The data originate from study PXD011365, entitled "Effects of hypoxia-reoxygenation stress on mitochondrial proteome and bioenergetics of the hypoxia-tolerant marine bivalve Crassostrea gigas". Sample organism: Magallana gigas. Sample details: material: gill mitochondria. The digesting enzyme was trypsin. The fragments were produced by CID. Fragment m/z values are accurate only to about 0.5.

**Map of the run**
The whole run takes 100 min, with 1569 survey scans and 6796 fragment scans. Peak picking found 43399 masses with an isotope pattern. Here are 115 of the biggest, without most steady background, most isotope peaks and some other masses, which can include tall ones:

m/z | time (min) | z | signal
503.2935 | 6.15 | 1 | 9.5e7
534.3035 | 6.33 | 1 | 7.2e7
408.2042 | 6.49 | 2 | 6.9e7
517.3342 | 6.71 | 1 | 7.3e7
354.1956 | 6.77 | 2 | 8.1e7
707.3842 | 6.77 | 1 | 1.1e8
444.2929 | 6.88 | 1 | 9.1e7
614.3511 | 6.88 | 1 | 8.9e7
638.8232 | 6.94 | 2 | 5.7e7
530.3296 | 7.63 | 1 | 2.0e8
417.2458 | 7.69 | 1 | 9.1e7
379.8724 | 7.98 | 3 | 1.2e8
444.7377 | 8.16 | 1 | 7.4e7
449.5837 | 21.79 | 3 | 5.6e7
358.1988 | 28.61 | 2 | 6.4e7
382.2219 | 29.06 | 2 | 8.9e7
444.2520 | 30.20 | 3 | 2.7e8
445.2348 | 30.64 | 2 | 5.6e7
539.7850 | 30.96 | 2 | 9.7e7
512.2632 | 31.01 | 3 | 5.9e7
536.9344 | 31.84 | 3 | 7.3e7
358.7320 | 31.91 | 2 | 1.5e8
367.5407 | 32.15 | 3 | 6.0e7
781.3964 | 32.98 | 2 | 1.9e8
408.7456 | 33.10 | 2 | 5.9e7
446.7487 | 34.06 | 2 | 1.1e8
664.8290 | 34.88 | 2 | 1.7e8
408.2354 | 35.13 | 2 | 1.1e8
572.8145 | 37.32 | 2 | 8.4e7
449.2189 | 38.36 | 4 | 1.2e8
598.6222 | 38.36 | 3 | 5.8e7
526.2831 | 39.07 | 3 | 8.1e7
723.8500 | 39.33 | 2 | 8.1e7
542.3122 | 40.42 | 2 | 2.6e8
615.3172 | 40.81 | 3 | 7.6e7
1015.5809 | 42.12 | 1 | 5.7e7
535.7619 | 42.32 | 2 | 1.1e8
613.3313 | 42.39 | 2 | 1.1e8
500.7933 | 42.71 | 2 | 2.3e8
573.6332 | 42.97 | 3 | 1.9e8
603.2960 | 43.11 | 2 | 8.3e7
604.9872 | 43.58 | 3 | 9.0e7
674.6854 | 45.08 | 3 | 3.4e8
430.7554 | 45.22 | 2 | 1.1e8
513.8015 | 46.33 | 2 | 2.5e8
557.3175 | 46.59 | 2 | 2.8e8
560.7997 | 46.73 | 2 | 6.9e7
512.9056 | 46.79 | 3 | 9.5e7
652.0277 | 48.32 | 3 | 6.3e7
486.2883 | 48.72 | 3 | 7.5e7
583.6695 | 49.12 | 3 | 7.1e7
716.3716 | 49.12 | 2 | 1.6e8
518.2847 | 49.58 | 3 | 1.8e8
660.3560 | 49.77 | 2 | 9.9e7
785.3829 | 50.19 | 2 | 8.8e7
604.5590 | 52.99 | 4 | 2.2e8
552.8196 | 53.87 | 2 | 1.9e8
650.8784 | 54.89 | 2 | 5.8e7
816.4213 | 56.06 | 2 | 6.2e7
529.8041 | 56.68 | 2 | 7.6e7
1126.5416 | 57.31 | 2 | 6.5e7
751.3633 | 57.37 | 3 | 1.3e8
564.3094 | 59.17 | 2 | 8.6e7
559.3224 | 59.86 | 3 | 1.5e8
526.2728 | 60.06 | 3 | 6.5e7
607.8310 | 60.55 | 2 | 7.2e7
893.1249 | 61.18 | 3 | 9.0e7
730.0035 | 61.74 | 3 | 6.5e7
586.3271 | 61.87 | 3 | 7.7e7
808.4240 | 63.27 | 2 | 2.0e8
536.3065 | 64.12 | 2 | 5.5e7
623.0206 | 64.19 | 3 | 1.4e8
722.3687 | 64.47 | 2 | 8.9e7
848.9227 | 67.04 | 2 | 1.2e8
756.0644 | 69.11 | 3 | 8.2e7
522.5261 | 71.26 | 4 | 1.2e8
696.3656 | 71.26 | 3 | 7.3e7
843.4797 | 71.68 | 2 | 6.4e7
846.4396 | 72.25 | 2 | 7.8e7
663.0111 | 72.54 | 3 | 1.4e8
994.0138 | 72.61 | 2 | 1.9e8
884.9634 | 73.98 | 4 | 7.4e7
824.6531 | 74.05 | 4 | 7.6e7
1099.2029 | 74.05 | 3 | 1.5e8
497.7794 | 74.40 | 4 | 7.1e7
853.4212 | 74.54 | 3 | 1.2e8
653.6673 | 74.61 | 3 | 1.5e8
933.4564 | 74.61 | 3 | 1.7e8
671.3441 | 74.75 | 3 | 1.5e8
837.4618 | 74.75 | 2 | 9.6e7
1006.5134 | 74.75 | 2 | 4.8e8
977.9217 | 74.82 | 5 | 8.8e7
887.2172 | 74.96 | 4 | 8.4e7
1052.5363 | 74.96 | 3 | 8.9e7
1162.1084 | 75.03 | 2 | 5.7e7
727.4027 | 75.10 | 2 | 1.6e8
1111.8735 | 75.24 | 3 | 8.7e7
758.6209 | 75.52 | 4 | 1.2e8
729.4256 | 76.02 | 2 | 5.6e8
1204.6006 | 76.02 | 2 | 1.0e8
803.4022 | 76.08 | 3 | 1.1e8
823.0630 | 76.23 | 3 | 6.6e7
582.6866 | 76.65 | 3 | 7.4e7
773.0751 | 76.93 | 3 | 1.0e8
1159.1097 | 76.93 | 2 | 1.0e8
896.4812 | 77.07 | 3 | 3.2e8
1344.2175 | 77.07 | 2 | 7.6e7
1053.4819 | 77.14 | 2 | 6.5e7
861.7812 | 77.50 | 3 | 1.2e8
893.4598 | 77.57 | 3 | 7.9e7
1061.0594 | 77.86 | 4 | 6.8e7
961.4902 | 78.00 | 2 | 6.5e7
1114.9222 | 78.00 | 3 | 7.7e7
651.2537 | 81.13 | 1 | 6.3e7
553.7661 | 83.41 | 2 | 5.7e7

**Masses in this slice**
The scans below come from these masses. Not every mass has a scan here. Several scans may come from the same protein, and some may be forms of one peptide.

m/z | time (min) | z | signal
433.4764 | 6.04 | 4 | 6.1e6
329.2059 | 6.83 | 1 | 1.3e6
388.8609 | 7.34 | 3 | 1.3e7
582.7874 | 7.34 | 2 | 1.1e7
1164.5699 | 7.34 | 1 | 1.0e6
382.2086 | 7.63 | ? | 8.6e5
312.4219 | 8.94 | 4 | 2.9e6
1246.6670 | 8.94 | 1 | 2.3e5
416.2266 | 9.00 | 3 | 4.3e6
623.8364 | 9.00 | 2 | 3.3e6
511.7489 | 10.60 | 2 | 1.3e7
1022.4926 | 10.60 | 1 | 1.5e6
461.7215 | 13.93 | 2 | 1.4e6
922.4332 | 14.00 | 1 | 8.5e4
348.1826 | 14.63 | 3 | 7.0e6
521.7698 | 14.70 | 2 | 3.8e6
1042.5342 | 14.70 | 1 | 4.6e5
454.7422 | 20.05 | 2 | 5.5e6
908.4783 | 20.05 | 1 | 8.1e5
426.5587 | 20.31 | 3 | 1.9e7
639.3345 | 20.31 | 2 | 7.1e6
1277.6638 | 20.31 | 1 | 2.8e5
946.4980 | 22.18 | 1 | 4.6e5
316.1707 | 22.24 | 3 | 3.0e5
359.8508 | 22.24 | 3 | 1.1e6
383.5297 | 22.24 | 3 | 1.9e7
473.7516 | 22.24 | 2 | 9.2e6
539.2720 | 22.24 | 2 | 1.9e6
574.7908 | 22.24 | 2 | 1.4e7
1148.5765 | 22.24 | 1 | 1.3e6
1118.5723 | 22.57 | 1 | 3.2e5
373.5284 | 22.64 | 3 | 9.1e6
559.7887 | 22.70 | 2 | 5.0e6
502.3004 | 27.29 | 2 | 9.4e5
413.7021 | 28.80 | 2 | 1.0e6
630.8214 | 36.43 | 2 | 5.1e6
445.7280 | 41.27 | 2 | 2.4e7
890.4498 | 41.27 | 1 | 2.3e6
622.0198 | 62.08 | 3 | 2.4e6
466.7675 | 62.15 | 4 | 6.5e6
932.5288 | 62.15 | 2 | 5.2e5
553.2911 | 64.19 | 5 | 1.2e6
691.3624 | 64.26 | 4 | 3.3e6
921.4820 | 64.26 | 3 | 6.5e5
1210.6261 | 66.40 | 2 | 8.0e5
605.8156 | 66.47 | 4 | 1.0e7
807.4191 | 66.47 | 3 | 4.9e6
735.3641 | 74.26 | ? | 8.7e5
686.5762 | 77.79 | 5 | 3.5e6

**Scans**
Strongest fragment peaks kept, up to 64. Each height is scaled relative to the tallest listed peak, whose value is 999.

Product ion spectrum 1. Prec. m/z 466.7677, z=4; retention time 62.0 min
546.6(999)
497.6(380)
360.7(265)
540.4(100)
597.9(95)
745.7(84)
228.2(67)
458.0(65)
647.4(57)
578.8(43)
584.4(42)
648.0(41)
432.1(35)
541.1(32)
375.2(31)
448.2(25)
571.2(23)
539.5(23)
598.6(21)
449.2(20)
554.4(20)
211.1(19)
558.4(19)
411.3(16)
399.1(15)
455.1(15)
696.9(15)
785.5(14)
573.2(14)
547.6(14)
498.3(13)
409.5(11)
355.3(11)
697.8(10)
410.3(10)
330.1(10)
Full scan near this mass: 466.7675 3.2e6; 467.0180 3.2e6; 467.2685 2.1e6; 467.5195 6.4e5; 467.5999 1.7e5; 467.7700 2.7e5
Interpreted peaks:
539.5,y5
540.4,y10 2+
360.7,y10 3+
597.9,y11 2+ +D
647.4,y12 2+ +V
432.1,y12 3+
745.7,y14 2+ +PV
497.6,y14 3+
546.6,y15 3+ +F
584.4,y16 3+ +N
228.2,b2 +LN
375.2,b3 +F
571.2,b5 +PV
Assignment: LNFPVVDVRDVAAAHIK, confident, 99%
From: NAD-dependent epimerase/dehydratase domain-containing protein (A0A8W8IFN0, Magallana gigas)

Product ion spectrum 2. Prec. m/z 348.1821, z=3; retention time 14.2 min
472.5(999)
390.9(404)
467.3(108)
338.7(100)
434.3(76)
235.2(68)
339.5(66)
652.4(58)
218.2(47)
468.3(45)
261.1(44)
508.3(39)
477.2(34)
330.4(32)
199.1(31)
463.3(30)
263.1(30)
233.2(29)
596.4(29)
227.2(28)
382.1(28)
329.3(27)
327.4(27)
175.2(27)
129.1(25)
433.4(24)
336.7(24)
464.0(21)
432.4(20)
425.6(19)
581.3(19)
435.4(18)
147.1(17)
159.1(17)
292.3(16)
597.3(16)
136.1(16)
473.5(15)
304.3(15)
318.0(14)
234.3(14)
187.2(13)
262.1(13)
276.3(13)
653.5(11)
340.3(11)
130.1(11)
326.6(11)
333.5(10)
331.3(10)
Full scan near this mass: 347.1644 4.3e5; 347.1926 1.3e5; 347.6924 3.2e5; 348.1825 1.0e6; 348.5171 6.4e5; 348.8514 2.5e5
Interpreted peaks:
175.2,y1 +R
652.4,y5
390.9,y6 2+ +K
472.5,y7 2+ +Y
263.1,b2 +VY
235.2,a2
653.5,y5 13C
Assignment: VYKFDNTR, probable, 90%
From: NAD-dependent epimerase/dehydratase domain-containing protein (A0A8W8IFN0, Magallana gigas)

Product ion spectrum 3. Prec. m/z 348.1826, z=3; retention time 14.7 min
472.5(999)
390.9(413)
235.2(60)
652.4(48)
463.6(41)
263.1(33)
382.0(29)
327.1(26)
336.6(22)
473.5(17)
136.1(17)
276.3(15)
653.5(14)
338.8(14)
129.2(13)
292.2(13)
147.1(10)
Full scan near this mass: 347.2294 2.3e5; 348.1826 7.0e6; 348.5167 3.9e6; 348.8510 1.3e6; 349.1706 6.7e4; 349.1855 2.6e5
Same precursor as scan 2. Recurring here: scan 2's b2, y5, y6 2+ and y7 2+.
Interpreted peaks:
652.4,y5
390.9,y6 2+ +K
472.5,y7 2+ +Y
263.1,b2 +VY
235.2,a2
Assignment: VYKFDNTR, confident, 98%
From: NAD-dependent epimerase/dehydratase domain-containing protein (A0A8W8IFN0, Magallana gigas)

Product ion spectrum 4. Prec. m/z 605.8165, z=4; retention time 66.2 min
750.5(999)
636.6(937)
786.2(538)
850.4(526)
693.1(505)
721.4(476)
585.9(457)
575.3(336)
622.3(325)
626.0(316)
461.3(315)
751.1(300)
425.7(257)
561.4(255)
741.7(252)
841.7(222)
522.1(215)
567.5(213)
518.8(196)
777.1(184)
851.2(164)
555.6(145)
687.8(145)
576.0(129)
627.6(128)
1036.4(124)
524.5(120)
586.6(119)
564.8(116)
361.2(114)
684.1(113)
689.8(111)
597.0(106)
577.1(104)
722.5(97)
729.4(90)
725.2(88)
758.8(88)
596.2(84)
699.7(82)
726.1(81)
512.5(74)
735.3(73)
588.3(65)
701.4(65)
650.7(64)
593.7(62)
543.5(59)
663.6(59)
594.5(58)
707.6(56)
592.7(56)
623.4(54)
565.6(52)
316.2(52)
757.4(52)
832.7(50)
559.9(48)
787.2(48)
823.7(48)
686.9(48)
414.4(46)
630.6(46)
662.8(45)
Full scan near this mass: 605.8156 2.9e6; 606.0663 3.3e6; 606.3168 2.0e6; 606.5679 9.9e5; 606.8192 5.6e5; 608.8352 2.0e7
Interpreted peaks:
414.4,y4
543.5,y5 +E
729.4,y6 +W
522.1,y9 2+ +PES
585.9,y10 2+ +K
636.6,y11 2+ +T
693.1,y12 2+ +L
750.5,y13 2+ +D
786.2,y14 2+ +A
524.5,y14 3+
567.5,y15 3+ +E
622.3,b5
721.4,b6 +V
361.2,b6 2+
425.7,b7 2+ +E
461.3,b8 2+ +A
1036.4,b9 +D
575.3,b10 2+ +L
626.0,b11 2+ +T
689.8,b12 2+ +K
564.8,b15 3+ +PES
684.1,y12-H2O 2+
777.1,y14-H2O 2+
850.4,b7 or y15 2+
623.4,b5 13C
722.5,b6 13C
Assignment: HELELVEADLTKPESWEPAVK, confident, 99%
From: NAD-dependent epimerase/dehydratase domain-containing protein (A0A8W8IFN0, Magallana gigas)

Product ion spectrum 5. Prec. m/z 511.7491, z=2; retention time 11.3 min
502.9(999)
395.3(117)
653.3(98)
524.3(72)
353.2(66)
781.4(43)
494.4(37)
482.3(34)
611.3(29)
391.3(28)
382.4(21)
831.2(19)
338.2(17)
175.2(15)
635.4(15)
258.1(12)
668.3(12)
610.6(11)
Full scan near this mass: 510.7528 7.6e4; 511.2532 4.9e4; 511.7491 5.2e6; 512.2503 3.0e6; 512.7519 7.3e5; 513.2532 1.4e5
Interpreted peaks:
175.2,y1 +R
338.2,y2 +Y
395.3,y3 +G
524.3,y4 +E
653.3,y5 +E
781.4,y6 +Q
391.3,y6 2+
635.4,y5-H2O
382.4,y6-H2O 2+
353.2,b3-NH3
482.3,b4-NH3
611.3,b5-NH3
502.9,p-H2O 2+
Assignment: QLQEEGYR, confident, 99%
From: NAD-dependent epimerase/dehydratase domain-containing protein (A0A8W8IFN0, Magallana gigas)

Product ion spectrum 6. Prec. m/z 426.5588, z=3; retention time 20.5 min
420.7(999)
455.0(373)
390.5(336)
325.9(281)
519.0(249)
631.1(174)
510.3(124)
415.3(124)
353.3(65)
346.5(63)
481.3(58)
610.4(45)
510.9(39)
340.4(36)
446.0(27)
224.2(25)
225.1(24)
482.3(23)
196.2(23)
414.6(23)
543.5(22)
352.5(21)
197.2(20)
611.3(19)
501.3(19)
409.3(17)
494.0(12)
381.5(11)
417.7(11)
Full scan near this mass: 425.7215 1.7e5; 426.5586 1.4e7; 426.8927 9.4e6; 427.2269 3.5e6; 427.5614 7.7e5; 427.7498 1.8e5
Interpreted peaks:
325.9,y5 2+
390.5,y6 2+ +E
455.0,y7 2+ +E
519.0,y8 2+ +Q
224.2,b2-H2O
353.3,b3-NH3
481.3,b4-H2O
510.3,y8-NH3 2+ or y8-H2O 2+
420.7,p-H2O 3+
Assignment: QLQEEGYRVR, probable, 90%
From: NAD-dependent epimerase/dehydratase domain-containing protein (A0A8W8IFN0, Magallana gigas)

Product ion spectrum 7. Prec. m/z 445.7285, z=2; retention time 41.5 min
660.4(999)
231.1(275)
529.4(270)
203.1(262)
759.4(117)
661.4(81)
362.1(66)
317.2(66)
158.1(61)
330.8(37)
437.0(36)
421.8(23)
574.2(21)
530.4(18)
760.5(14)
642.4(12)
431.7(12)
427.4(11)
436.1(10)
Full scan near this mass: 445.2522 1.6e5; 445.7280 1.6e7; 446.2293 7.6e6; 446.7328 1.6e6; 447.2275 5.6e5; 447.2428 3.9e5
Interpreted peaks:
317.2,y3 +IGK
529.4,y5 +PD
660.4,y6 +M
330.8,y6 2+
759.4,y7 +V
231.1,b2 +MV
362.1,b3 +M
574.2,b5 +PD
203.1,a2
530.4,y5 13C
661.4,y6 13C
760.5,y7 13C
Assignment: MVMPDIGK, confident, 99%
From: NAD-dependent epimerase/dehydratase domain-containing protein (A0A8W8IFN0, Magallana gigas)

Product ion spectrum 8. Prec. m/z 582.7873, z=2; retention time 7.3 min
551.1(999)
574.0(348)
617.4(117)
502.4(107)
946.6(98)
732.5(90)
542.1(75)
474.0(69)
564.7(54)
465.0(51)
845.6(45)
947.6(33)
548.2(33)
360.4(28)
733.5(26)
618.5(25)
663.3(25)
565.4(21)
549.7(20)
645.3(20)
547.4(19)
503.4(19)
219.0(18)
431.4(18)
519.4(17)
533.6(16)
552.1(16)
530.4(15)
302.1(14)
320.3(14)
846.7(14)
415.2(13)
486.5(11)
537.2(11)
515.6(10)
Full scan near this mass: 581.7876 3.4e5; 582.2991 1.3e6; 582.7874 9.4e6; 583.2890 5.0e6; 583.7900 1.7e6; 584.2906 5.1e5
Interpreted peaks:
360.4,y3 +GKR
502.4,y5 +AA
617.4,y6 +D
732.5,y7 +D
845.6,y8 +L
946.6,y9 +T
474.0,y9 2+
548.2,b5
663.3,b6 +D
465.0,y9-H2O 2+
530.4,b5-H2O
574.0,p-H2O 2+
503.4,y5 13C
618.5,y6 13C
733.5,y7 13C
846.7,y8 13C
947.6,y9 13C
Assignment: AM[+15.9949]TLDDAAGKR, confident, 99%
From: NAD-dependent epimerase/dehydratase domain-containing protein (A0A8W8IFN0, Magallana gigas)

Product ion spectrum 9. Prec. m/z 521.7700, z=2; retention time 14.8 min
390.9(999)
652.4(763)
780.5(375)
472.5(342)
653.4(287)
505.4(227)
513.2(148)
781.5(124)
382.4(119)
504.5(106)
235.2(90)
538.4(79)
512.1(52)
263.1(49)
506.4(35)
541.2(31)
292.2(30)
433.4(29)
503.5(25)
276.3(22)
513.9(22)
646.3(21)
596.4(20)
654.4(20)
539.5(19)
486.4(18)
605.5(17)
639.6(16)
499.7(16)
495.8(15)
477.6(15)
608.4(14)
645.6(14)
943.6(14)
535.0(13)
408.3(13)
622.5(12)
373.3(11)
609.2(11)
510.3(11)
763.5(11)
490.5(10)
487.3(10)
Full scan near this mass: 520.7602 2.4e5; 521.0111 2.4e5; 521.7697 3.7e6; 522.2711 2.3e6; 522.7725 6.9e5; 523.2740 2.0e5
Same neutral mass as scan 3, in a different charge state and at about the same time. Shared peaks include scan 3's b2, y5, y6 2+ and y7 2+.
Interpreted peaks:
276.3,y2 +TR
505.4,y4 +DN
652.4,y5 +F
780.5,y6 +K
390.9,y6 2+
472.5,y7 2+ +Y
263.1,b2 +VY
538.4,b4 +KF
235.2,a2
513.2,p-H2O 2+
506.4,y4 13C
539.5,b4 13C
781.5,y6 13C
Assignment: VYKFDNTR, confident, 99%
From: NAD-dependent epimerase/dehydratase domain-containing protein (A0A8W8IFN0, Magallana gigas)

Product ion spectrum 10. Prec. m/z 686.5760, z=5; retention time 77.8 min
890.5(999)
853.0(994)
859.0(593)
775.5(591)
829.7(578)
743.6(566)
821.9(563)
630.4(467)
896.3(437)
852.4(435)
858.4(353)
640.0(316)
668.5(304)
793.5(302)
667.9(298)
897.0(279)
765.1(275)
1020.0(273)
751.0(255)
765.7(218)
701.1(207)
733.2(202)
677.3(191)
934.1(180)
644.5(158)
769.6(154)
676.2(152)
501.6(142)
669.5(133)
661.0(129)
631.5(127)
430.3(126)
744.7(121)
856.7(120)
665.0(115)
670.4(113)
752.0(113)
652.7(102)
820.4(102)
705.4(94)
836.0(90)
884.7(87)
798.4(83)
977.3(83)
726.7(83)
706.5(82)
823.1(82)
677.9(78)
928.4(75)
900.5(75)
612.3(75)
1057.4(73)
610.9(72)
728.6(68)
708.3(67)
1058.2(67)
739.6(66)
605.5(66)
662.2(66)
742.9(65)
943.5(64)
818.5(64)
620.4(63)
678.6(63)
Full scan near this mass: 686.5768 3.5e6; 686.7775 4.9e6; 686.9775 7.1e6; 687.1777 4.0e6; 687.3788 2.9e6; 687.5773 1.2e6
Interpreted peaks:
430.3,y4
630.4,y6 +EA
743.6,y7 +I
856.7,y8 +L
943.5,y9 +S
775.5,b20 3+
829.7,b21 3+ +Y
896.3,b23 3+ +SL
934.1,b24 3+ +I
612.3,y6-H2O
631.5,y6 13C
744.7,y7 13C
Assignment: MKDVLQITPHEIKDTLIEM[+15.9949]AYSLIEAGLIK, possible, 55%; or M[+15.9949]KDVLQITPHEIKDTLIEMAYSLIEAGLIK, unlikely, 35%
From: NAD-dependent epimerase/dehydratase domain-containing protein (A0A8W8IFN0, Magallana gigas)

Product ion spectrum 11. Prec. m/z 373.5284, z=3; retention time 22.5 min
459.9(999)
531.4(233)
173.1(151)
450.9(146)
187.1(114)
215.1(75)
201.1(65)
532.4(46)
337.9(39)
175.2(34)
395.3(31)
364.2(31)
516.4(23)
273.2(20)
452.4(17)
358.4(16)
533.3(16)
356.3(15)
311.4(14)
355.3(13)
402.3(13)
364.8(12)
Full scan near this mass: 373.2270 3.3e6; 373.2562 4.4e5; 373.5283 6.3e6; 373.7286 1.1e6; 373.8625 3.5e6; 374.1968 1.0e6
Interpreted peaks:
337.9,y5 2+
395.3,y6 2+ +D
459.9,y7 2+ +E
516.4,y8 2+ +L
201.1,b2 +SL
450.9,y7-H2O 2+
173.1,a2
Assignment: SLEDEERIK, confident, 99%
From: NAD-dependent epimerase/dehydratase domain-containing protein (A0A8W8IFN0, Magallana gigas)

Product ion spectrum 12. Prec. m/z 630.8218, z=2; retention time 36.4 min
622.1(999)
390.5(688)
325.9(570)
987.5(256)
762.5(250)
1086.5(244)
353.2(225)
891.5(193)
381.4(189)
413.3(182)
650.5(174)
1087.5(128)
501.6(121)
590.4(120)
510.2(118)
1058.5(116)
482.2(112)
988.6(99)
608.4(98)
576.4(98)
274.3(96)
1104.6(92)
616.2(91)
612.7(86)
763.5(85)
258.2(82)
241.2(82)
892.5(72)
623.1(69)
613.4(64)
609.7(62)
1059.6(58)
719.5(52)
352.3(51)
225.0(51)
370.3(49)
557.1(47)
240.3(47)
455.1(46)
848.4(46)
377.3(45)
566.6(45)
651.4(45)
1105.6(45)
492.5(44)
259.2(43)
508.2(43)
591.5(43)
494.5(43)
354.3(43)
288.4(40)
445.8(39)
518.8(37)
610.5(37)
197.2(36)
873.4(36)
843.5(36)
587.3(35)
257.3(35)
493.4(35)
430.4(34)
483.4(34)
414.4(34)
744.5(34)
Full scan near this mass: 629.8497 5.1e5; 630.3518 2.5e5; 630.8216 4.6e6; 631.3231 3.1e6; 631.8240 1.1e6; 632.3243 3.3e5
Compared with scan 6, this peptide measures about 17.03 Da lighter. Shared peaks include that scan's y5 2+, y6 2+ and y8 2+.
Interpreted peaks:
274.3,y2 +VR
430.4,y3 +R
650.5,y5 +GY
325.9,y5 2+
390.5,y6 2+ +E
518.8,y8 2+ +QE
353.2,b3 +[-17.0265]-QLQ
482.2,b4 +E
987.5,b8
1086.5,b9 +V
413.3,y3-NH3
576.4,y4-NH3
762.5,y6-NH3
381.4,y6-H2O 2+
891.5,y7-NH3
197.2,a2
622.1,p-H2O 2+
354.3,b3 13C
414.4,y3-NH3 13C
483.4,b4 13C
651.4,y5 13C
763.5,y6-NH3 13C
892.5,y7-NH3 13C
988.6,b8 13C
1087.5,b9 13C
Assignment: [-17.0265]-QLQEEGYRVR, confident, 99%
From: NAD-dependent epimerase/dehydratase domain-containing protein (A0A8W8IFN0, Magallana gigas)

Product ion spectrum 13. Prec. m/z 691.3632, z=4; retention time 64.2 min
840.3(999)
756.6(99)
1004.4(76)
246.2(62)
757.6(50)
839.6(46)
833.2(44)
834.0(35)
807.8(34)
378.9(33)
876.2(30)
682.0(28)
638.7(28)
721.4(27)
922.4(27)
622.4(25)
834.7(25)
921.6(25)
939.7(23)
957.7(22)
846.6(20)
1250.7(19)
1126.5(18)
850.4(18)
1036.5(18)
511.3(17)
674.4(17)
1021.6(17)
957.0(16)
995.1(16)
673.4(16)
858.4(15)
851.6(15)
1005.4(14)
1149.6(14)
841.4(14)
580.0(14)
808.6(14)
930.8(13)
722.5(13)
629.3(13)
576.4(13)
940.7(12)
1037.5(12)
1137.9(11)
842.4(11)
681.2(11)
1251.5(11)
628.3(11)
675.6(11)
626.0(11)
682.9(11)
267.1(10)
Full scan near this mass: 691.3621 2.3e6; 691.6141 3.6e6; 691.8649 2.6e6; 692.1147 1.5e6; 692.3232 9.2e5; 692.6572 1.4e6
Compared with scan 4, this peptide measures about 342.19 Da heavier. The peaks in common include scan 4's b5 and b6. Shifted by that mass, divided by the ion's charge: scan 4's y4 to 756.6 (y7 here), y11 2+ to 807.8 (y14 2+ here), y14 3+ to 638.7 (y17 3+ here).
Interpreted peaks:
246.2,y2 +VK
756.6,y7
378.9,y7 2+
807.8,y14 2+
638.7,y17 3+ +ADL
622.4,b5
721.4,b6 +V
939.7,b16 2+
722.5,b6 13C
757.6,y7 13C
Assignment: HELELVEADLTKPESWEPAVKDVK, confident, 99%
From: NAD-dependent epimerase/dehydratase domain-containing protein (A0A8W8IFN0, Magallana gigas)

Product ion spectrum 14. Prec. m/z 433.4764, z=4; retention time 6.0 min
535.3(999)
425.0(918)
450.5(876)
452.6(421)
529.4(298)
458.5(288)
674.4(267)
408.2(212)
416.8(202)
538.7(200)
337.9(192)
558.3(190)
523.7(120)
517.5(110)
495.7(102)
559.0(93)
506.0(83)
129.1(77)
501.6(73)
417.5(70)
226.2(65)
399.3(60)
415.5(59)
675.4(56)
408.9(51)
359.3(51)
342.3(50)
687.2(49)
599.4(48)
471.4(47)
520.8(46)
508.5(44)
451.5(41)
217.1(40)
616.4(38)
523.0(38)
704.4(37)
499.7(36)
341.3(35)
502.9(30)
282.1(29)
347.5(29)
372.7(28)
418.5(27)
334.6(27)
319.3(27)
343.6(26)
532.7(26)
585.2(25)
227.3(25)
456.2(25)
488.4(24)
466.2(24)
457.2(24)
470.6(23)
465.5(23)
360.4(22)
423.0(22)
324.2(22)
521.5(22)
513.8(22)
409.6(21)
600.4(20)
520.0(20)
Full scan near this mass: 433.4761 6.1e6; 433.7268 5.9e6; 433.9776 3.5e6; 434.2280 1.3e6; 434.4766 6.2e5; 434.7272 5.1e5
Interpreted peaks:
319.3,y3 +TAK
674.4,y6 +PEE
450.5,y8 2+ +PK
558.3,y10 2+ +SE
458.5,y12 3+ +EK
535.3,y14 3+ +TE
359.3,b3 +KTE
616.4,b5 +EK
416.8,b7 2+ +SE
529.4,b9 2+ +PK
506.0,y9-H2O 2+
337.9,y6 2+ or y9-H2O 3+
408.2,b7-NH3 2+ or b7-H2O 2+
675.4,y6 13C
Assignment: KTEEKSEPKPEETAK, confident, 99%
From: NAD-dependent epimerase/dehydratase domain-containing protein (A0A8W8IFN0, Magallana gigas)

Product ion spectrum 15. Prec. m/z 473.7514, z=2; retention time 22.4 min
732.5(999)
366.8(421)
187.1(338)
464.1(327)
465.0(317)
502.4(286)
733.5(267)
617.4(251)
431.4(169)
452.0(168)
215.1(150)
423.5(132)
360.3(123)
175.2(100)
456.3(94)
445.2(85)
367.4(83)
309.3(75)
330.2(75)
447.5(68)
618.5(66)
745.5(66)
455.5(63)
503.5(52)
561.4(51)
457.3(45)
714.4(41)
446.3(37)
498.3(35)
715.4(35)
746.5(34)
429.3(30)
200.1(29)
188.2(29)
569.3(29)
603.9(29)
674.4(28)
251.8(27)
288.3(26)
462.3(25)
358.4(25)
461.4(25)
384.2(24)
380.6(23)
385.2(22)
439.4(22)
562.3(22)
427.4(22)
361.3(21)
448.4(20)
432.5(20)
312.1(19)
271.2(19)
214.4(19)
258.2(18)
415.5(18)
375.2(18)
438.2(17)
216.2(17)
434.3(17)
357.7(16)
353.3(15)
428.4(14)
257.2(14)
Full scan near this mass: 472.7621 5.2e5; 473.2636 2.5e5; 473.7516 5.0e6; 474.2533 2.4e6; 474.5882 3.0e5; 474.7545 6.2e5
Relative to scan 8, this peptide measures about 218.07 Da lighter. Shared peaks include that scan's y3, y5, y6 and y7. Moved by the same mass: that scan's b5 to 330.2 (b3 here), b6 to 445.2 (b4 here).
Interpreted peaks:
175.2,y1 +R
360.3,y3 +GK
431.4,y4 +A
502.4,y5 +A
617.4,y6 +D
732.5,y7 +D
366.8,y7 2+
423.5,y8 2+ +L
215.1,b2 +TL
330.2,b3 +D
445.2,b4 +D
714.4,y7-H2O
498.3,b5-H2O
569.3,b6-H2O
187.1,a2
361.3,y3 13C
432.5,y4 13C
503.5,y5 13C
618.5,y6 13C
733.5,y7 13C
Assignment: TLDDAAGKR, confident, 99%
From: NAD-dependent epimerase/dehydratase domain-containing protein (A0A8W8IFN0, Magallana gigas)

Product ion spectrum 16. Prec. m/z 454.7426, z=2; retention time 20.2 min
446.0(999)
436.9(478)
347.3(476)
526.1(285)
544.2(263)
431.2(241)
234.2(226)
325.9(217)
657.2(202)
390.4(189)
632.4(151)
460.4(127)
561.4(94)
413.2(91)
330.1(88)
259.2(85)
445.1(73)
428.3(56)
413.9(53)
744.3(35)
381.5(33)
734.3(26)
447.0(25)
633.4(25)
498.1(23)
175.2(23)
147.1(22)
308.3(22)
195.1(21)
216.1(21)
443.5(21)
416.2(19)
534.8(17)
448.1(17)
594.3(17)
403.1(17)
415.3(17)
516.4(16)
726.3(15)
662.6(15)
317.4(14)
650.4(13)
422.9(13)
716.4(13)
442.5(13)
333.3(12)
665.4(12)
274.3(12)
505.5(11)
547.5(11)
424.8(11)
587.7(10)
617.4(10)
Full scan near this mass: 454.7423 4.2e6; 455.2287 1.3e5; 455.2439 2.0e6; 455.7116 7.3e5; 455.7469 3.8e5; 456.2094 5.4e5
Interpreted peaks:
147.1,y1 +K
234.2,y2 +S
347.3,y3 +L
460.4,y4 +I
561.4,y5 +T
632.4,y6 +A
390.4,y7 2+ +M[+15.9949]
216.1,y2-H2O
443.5,y4-NH3
259.2,b2-H2O
330.1,b3-H2O
431.2,b4-H2O
744.3,b7-H2O
446.0,p-H2O 2+
633.4,y6 13C
Assignment: EM[+15.9949]ATILSK, confident, 99%
From: NAD-dependent epimerase/dehydratase domain-containing protein (A0A8W8IFN0, Magallana gigas)

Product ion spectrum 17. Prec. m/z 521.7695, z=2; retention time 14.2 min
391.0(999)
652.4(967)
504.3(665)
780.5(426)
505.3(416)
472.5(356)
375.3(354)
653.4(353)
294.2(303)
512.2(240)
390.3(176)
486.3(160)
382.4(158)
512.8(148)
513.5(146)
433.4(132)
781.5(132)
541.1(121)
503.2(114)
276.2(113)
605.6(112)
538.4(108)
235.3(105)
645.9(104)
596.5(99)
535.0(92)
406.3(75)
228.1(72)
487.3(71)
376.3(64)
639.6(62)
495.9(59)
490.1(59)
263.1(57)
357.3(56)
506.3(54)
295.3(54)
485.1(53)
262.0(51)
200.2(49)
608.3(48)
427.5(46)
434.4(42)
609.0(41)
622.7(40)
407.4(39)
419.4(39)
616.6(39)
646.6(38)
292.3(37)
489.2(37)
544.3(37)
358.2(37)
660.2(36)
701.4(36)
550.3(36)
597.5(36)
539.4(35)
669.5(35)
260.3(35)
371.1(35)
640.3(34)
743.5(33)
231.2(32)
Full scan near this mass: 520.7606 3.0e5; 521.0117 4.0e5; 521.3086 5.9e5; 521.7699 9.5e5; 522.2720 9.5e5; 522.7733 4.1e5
Same neutral mass as scan 2, at another charge and at about the same time. Recurring here: that scan's b2, y5, y6 2+ and y7 2+.
Interpreted peaks:
276.2,y2 +TR
390.3,y3 +N
505.3,y4 +D
652.4,y5 +F
780.5,y6 +K
391.0,y6 2+
472.5,y7 2+ +Y
263.1,b2 +VY
538.4,b4 +KF
235.3,a2
512.8,p-H2O 2+
506.3,y4 13C
539.4,b4 13C
781.5,y6 13C
Assignment: VYKFDNTR, confident, 99%
From: NAD-dependent epimerase/dehydratase domain-containing protein (A0A8W8IFN0, Magallana gigas)

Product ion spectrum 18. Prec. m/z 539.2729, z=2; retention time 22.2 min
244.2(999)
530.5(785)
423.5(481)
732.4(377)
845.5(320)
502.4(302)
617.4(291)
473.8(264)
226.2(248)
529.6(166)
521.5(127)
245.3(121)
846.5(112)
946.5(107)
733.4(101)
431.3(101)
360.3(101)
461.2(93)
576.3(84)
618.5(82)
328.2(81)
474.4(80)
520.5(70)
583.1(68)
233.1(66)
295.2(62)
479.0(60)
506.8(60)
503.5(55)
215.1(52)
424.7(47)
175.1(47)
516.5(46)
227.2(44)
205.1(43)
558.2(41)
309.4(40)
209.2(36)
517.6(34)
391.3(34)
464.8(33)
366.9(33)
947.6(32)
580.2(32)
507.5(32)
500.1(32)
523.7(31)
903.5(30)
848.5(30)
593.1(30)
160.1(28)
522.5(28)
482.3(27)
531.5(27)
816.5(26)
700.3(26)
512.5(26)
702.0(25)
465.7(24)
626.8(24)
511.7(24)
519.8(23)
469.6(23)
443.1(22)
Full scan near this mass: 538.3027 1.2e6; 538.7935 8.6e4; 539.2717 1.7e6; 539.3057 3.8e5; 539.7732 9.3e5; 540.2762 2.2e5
Against scan 15, this peptide measures about 131.04 Da heavier. The two peak together, so the shorter may have broken off the longer in the ion source. Shared peaks include that scan's y1, y3, y4, y5, y6, y7 and y8 2+. Shifted by that mass: that scan's b3 to 461.2 (b4 here), b4 to 576.3 (b5 here).
Interpreted peaks:
175.1,y1 +R
360.3,y3 +GK
431.3,y4 +A
502.4,y5 +A
617.4,y6 +D
732.4,y7 +D
845.5,y8 +L
423.5,y8 2+
946.5,y9 +T
473.8,y9 2+
233.1,b2 +MT
461.2,b4 +LD
576.3,b5 +D
903.5,b9
215.1,b2-H2O
328.2,b3-H2O
700.3,b7-H2O
205.1,a2
530.5,p-H2O 2+
503.5,y5 13C
618.5,y6 13C
733.4,y7 13C
846.5,y8 13C
947.6,y9 13C
Assignment: MTLDDAAGKR, confident, 99%
From: NAD-dependent epimerase/dehydratase domain-containing protein (A0A8W8IFN0, Magallana gigas)

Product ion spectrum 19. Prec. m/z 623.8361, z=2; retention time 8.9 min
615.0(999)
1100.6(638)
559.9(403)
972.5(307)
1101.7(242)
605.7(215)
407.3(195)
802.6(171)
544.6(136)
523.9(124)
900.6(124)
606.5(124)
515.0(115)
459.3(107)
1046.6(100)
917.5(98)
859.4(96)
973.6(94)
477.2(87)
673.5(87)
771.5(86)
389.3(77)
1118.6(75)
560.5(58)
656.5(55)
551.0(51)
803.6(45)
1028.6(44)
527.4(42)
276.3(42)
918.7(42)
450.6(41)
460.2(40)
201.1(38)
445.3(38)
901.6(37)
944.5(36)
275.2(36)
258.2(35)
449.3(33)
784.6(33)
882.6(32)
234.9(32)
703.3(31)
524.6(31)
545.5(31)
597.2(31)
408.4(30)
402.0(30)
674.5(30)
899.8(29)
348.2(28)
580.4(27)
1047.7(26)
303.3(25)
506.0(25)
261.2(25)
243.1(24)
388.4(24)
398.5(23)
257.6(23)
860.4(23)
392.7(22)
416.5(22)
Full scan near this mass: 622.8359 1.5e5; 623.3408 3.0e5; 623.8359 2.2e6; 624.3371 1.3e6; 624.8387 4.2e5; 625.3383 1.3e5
Compared with scan 11, the neutral mass is about 128.09 Da heavier. The peaks in common include that scan's b2. Shifted by that mass, divided by the ion's charge: scan 11's y6 2+ to 459.3 (y7 2+ here), y7 2+ to 523.9 (y8 2+ here), y8 2+ to 580.4 (y9 2+ here).
Interpreted peaks:
275.2,y2 +KK
388.4,y3 +I
544.6,y4 +R
673.5,y5 +E
802.6,y6 +E
917.5,y7 +D
459.3,y7 2+
1046.6,y8 +E
523.9,y8 2+
580.4,y9 2+ +L
201.1,b2 +SL
445.3,b4 +ED
703.3,b6 +EE
859.4,b7 +R
972.5,b8 +I
1100.6,b9 +K
258.2,y2-NH3
527.4,y4-NH3
656.5,y5-NH3
784.6,y6-H2O
900.6,y7-NH3
1028.6,y8-H2O
515.0,y8-H2O 2+
944.5,a8
615.0,p-H2O 2+
545.5,y4 13C
674.5,y5 13C
803.6,y6 13C
860.4,b7 13C
901.6,y7-NH3 13C
918.7,y7 13C
973.6,b8 13C
1047.7,y8 13C
1101.7,b9 13C
Assignment: SLEDEERIKK, confident, 99%
From: NAD-dependent epimerase/dehydratase domain-containing protein (A0A8W8IFN0, Magallana gigas)

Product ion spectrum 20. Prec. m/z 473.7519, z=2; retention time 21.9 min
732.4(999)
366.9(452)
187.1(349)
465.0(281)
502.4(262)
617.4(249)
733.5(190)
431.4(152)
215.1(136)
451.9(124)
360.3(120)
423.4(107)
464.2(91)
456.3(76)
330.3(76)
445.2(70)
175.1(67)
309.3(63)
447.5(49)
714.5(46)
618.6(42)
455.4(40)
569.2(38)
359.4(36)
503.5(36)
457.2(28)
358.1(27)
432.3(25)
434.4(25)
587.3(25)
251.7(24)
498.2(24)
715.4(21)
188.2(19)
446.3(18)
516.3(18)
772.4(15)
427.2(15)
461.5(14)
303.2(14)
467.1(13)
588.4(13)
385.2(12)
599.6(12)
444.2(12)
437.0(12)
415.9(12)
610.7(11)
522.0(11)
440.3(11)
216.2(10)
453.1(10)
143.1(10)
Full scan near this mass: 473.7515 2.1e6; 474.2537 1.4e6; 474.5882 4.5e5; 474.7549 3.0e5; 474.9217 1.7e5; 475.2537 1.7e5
Same precursor as scan 15 and at about the same time. Recurring here: that scan's y1, y3, y4, y5, y6, y7, y7 2+ and y8 2+.
Interpreted peaks:
175.1,y1 +R
360.3,y3 +GK
431.4,y4 +A
502.4,y5 +A
251.7,y5 2+
617.4,y6 +D
309.3,y6 2+
732.4,y7 +D
366.9,y7 2+
423.4,y8 2+ +L
215.1,b2 +TL
330.3,b3 +D
445.2,b4 +D
516.3,b5 +A
587.3,b6 +A
714.5,y7-H2O
498.2,b5-H2O
187.1,a2
465.0,p-H2O 2+
432.3,y4 13C
446.3,b4 13C
503.5,y5 13C
618.6,y6 13C
733.5,y7 13C
Assignment: TLDDAAGKR, confident, 99%
From: NAD-dependent epimerase/dehydratase domain-containing protein (A0A8W8IFN0, Magallana gigas)

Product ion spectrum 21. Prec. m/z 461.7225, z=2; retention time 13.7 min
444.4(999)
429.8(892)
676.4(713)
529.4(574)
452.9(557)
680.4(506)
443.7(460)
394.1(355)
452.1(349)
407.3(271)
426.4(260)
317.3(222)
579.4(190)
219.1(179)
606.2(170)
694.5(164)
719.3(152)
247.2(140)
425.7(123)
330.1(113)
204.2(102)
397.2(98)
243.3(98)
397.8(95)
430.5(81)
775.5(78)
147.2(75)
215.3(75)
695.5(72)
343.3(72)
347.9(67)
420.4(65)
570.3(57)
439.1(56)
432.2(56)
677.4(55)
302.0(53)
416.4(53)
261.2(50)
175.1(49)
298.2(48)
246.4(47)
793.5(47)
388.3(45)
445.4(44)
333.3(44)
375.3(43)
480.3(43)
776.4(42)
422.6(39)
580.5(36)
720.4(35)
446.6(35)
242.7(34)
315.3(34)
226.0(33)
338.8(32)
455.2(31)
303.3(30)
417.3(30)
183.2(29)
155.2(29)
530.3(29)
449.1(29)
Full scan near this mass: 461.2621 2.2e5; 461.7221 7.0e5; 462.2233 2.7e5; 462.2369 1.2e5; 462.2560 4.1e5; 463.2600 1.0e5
Compared with scan 7, this peptide measures about 31.99 Da heavier. The peaks in common include that scan's y3 and y5. Moved by the same mass: scan 7's b3 to 394.1, b5 to 606.2.
Interpreted peaks:
147.2,y1 +K
204.2,y2 +G
317.3,y3 +I
432.2,y4 +D
529.4,y5 +P
676.4,y6 +M[+15.9949]
775.5,y7 +V
247.2,b2 +M[+15.9949]V
394.1,b3 +M[+15.9949]
606.2,b5 +PD
719.3,b6 +I
219.1,a2
452.9,p-H2O 2+
530.3,y5 13C
677.4,y6 13C
720.4,b6 13C
Assignment: M[+15.9949]VM[+15.9949]PDIGK, confident, 99%
From: NAD-dependent epimerase/dehydratase domain-containing protein (A0A8W8IFN0, Magallana gigas)

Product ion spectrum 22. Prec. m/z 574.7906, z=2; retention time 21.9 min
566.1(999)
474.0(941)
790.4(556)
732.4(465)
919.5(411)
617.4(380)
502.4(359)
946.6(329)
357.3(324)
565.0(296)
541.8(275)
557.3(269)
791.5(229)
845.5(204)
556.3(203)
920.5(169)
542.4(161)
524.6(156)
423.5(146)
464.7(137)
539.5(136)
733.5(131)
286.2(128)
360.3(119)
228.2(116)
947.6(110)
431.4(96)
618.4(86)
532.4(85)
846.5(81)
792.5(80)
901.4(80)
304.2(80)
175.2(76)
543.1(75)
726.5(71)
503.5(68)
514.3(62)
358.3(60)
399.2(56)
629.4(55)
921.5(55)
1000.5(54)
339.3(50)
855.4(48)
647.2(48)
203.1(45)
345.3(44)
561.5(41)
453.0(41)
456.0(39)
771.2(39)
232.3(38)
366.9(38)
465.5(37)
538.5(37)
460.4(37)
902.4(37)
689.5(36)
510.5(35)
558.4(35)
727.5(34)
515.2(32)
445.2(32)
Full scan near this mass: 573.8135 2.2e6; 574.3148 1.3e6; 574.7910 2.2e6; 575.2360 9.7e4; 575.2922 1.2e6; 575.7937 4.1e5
Relative to scan 8, this peptide measures about 15.99 Da lighter. Recurring here: that scan's y3, y5, y6, y7, y8, y9 and y9 2+. Shifted by that mass: scan 8's b5 to 532.4, b6 to 647.2.
Interpreted peaks:
360.3,y3 +GKR
431.4,y4 +A
502.4,y5 +A
617.4,y6 +D
732.4,y7 +D
366.9,y7 2+
845.5,y8 +L
423.5,y8 2+
946.6,y9 +T
474.0,y9 2+
539.5,y10 2+ +M
203.1,b2 +AM
304.2,b3 +T
532.4,b5 +LD
647.2,b6 +D
286.2,b3-H2O
514.3,b5-H2O
629.4,b6-H2O
566.1,p-H2O 2+
503.5,y5 13C
618.4,y6 13C
733.5,y7 13C
947.6,y9 13C
Assignment: AMTLDDAAGKR, confident, 99%
From: NAD-dependent epimerase/dehydratase domain-containing protein (A0A8W8IFN0, Magallana gigas)

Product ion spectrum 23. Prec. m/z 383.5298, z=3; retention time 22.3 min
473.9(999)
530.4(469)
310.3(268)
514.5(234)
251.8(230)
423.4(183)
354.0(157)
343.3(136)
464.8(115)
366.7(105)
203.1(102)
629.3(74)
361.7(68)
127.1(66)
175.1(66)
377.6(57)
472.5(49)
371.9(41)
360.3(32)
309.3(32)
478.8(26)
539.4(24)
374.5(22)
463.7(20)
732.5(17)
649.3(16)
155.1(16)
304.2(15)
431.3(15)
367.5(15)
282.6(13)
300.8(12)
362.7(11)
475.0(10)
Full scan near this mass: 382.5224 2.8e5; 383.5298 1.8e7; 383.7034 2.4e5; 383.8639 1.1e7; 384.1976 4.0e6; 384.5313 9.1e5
The same neutral mass as scan 22, in a different charge state and at about the same time. Recurring here: that scan's b2, y3, y7, y7 2+, y8 2+, y9 2+ and y10 2+.
Interpreted peaks:
360.3,y3 +GKR
251.8,y5 2+ +AA
309.3,y6 2+ +D
732.5,y7 +D
366.7,y7 2+
423.4,y8 2+ +L
473.9,y9 2+ +T
539.4,y10 2+ +M
203.1,b2 +AM
343.3,y3-NH3
464.8,y9-H2O 2+
310.3,y9-H2O 3+
530.4,y10-H2O 2+
354.0,y10-H2O 3+
629.3,b6-H2O
478.8,b10-H2O 2+
377.6,p-H2O 3+
Assignment: AMTLDDAAGKR, confident, 99%
From: NAD-dependent epimerase/dehydratase domain-containing protein (A0A8W8IFN0, Magallana gigas)

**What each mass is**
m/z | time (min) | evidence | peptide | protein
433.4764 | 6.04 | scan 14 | KTEEKSEPKPEETAK | NAD-dependent epimerase/dehydratase domain-containing protein (A0A8W8IFN0)
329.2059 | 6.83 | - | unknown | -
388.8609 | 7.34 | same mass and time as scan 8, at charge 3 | AM[+15.9949]TLDDAAGKR | NAD-dependent epimerase/dehydratase domain-containing protein (A0A8W8IFN0)
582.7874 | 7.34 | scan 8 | AM[+15.9949]TLDDAAGKR | NAD-dependent epimerase/dehydratase domain-containing protein (A0A8W8IFN0)
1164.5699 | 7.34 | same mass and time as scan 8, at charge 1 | AM[+15.9949]TLDDAAGKR | NAD-dependent epimerase/dehydratase domain-containing protein (A0A8W8IFN0)
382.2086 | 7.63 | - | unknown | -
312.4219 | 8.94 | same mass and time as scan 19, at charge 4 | SLEDEERIKK | NAD-dependent epimerase/dehydratase domain-containing protein (A0A8W8IFN0)
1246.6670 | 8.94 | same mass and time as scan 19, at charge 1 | SLEDEERIKK | NAD-dependent epimerase/dehydratase domain-containing protein (A0A8W8IFN0)
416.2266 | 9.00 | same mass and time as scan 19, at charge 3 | SLEDEERIKK | NAD-dependent epimerase/dehydratase domain-containing protein (A0A8W8IFN0)
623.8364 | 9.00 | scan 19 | SLEDEERIKK | NAD-dependent epimerase/dehydratase domain-containing protein (A0A8W8IFN0)
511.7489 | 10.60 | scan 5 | QLQEEGYR | NAD-dependent epimerase/dehydratase domain-containing protein (A0A8W8IFN0)
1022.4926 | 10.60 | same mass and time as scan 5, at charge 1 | QLQEEGYR | NAD-dependent epimerase/dehydratase domain-containing protein (A0A8W8IFN0)
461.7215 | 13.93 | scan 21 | M[+15.9949]VM[+15.9949]PDIGK | NAD-dependent epimerase/dehydratase domain-containing protein (A0A8W8IFN0)
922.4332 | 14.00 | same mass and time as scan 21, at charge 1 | M[+15.9949]VM[+15.9949]PDIGK | NAD-dependent epimerase/dehydratase domain-containing protein (A0A8W8IFN0)
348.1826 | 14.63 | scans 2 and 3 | VYKFDNTR | NAD-dependent epimerase/dehydratase domain-containing protein (A0A8W8IFN0)
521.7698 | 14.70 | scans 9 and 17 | VYKFDNTR | NAD-dependent epimerase/dehydratase domain-containing protein (A0A8W8IFN0)
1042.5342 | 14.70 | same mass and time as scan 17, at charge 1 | VYKFDNTR | NAD-dependent epimerase/dehydratase domain-containing protein (A0A8W8IFN0)
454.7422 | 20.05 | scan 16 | EM[+15.9949]ATILSK | NAD-dependent epimerase/dehydratase domain-containing protein (A0A8W8IFN0)
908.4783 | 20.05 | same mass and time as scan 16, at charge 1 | EM[+15.9949]ATILSK | NAD-dependent epimerase/dehydratase domain-containing protein (A0A8W8IFN0)
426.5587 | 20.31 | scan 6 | QLQEEGYRVR | NAD-dependent epimerase/dehydratase domain-containing protein (A0A8W8IFN0)
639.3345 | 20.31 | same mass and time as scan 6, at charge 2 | QLQEEGYRVR | NAD-dependent epimerase/dehydratase domain-containing protein (A0A8W8IFN0)
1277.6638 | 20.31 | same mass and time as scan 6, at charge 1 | QLQEEGYRVR | NAD-dependent epimerase/dehydratase domain-containing protein (A0A8W8IFN0)
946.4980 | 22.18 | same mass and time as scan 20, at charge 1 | TLDDAAGKR | NAD-dependent epimerase/dehydratase domain-containing protein (A0A8W8IFN0)
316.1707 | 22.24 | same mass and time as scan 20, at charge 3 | TLDDAAGKR | NAD-dependent epimerase/dehydratase domain-containing protein (A0A8W8IFN0)
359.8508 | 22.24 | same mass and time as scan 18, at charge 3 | MTLDDAAGKR | NAD-dependent epimerase/dehydratase domain-containing protein (A0A8W8IFN0)
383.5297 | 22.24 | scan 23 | AMTLDDAAGKR | NAD-dependent epimerase/dehydratase domain-containing protein (A0A8W8IFN0)
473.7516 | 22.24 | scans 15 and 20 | TLDDAAGKR | NAD-dependent epimerase/dehydratase domain-containing protein (A0A8W8IFN0)
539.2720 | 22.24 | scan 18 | MTLDDAAGKR | NAD-dependent epimerase/dehydratase domain-containing protein (A0A8W8IFN0)
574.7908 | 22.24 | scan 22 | AMTLDDAAGKR | NAD-dependent epimerase/dehydratase domain-containing protein (A0A8W8IFN0)
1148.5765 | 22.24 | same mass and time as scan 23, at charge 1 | AMTLDDAAGKR | NAD-dependent epimerase/dehydratase domain-containing protein (A0A8W8IFN0)
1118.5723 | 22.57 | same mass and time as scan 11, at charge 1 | SLEDEERIK | NAD-dependent epimerase/dehydratase domain-containing protein (A0A8W8IFN0)
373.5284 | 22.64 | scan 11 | SLEDEERIK | NAD-dependent epimerase/dehydratase domain-containing protein (A0A8W8IFN0)
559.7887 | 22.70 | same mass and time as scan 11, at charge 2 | SLEDEERIK | NAD-dependent epimerase/dehydratase domain-containing protein (A0A8W8IFN0)
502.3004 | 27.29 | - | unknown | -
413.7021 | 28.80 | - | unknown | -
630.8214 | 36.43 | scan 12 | [-17.0265]-QLQEEGYRVR | NAD-dependent epimerase/dehydratase domain-containing protein (A0A8W8IFN0)
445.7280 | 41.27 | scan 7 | MVMPDIGK | NAD-dependent epimerase/dehydratase domain-containing protein (A0A8W8IFN0)
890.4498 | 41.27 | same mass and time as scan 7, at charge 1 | MVMPDIGK | NAD-dependent epimerase/dehydratase domain-containing protein (A0A8W8IFN0)
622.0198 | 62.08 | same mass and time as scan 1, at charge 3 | LNFPVVDVRDVAAAHIK | NAD-dependent epimerase/dehydratase domain-containing protein (A0A8W8IFN0)
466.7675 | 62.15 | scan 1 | LNFPVVDVRDVAAAHIK | NAD-dependent epimerase/dehydratase domain-containing protein (A0A8W8IFN0)
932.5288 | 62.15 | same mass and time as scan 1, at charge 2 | LNFPVVDVRDVAAAHIK | NAD-dependent epimerase/dehydratase domain-containing protein (A0A8W8IFN0)
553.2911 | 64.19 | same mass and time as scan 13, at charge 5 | HELELVEADLTKPESWEPAVKDVK | NAD-dependent epimerase/dehydratase domain-containing protein (A0A8W8IFN0)
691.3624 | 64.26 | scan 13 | HELELVEADLTKPESWEPAVKDVK | NAD-dependent epimerase/dehydratase domain-containing protein (A0A8W8IFN0)
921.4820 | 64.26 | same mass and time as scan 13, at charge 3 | HELELVEADLTKPESWEPAVKDVK | NAD-dependent epimerase/dehydratase domain-containing protein (A0A8W8IFN0)
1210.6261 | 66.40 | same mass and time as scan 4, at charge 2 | HELELVEADLTKPESWEPAVK | NAD-dependent epimerase/dehydratase domain-containing protein (A0A8W8IFN0)
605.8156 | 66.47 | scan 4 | HELELVEADLTKPESWEPAVK | NAD-dependent epimerase/dehydratase domain-containing protein (A0A8W8IFN0)
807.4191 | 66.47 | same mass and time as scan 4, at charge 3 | HELELVEADLTKPESWEPAVK | NAD-dependent epimerase/dehydratase domain-containing protein (A0A8W8IFN0)
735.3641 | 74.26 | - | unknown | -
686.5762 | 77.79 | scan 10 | MKDVLQITPHEIKDTLIEM[+15.9949]AYSLIEAGLIK (site uncertain) | NAD-dependent epimerase/dehydratase domain-containing protein (A0A8W8IFN0)

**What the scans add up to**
- Scans 1, 2, 3, 4, 5, 6, 7, 8, 9, 10, 11, 12, 13, 14, 15, 16, 17, 18, 19, 20, 21, 22 and 23: 15 peptides of NAD-dependent epimerase/dehydratase domain-containing protein (A0A8W8IFN0, Magallana gigas). These scans cover residues 130-139, 144-153, 163-186, 329-356, 368-375, 406-451 and 536-550 of its 550 residues.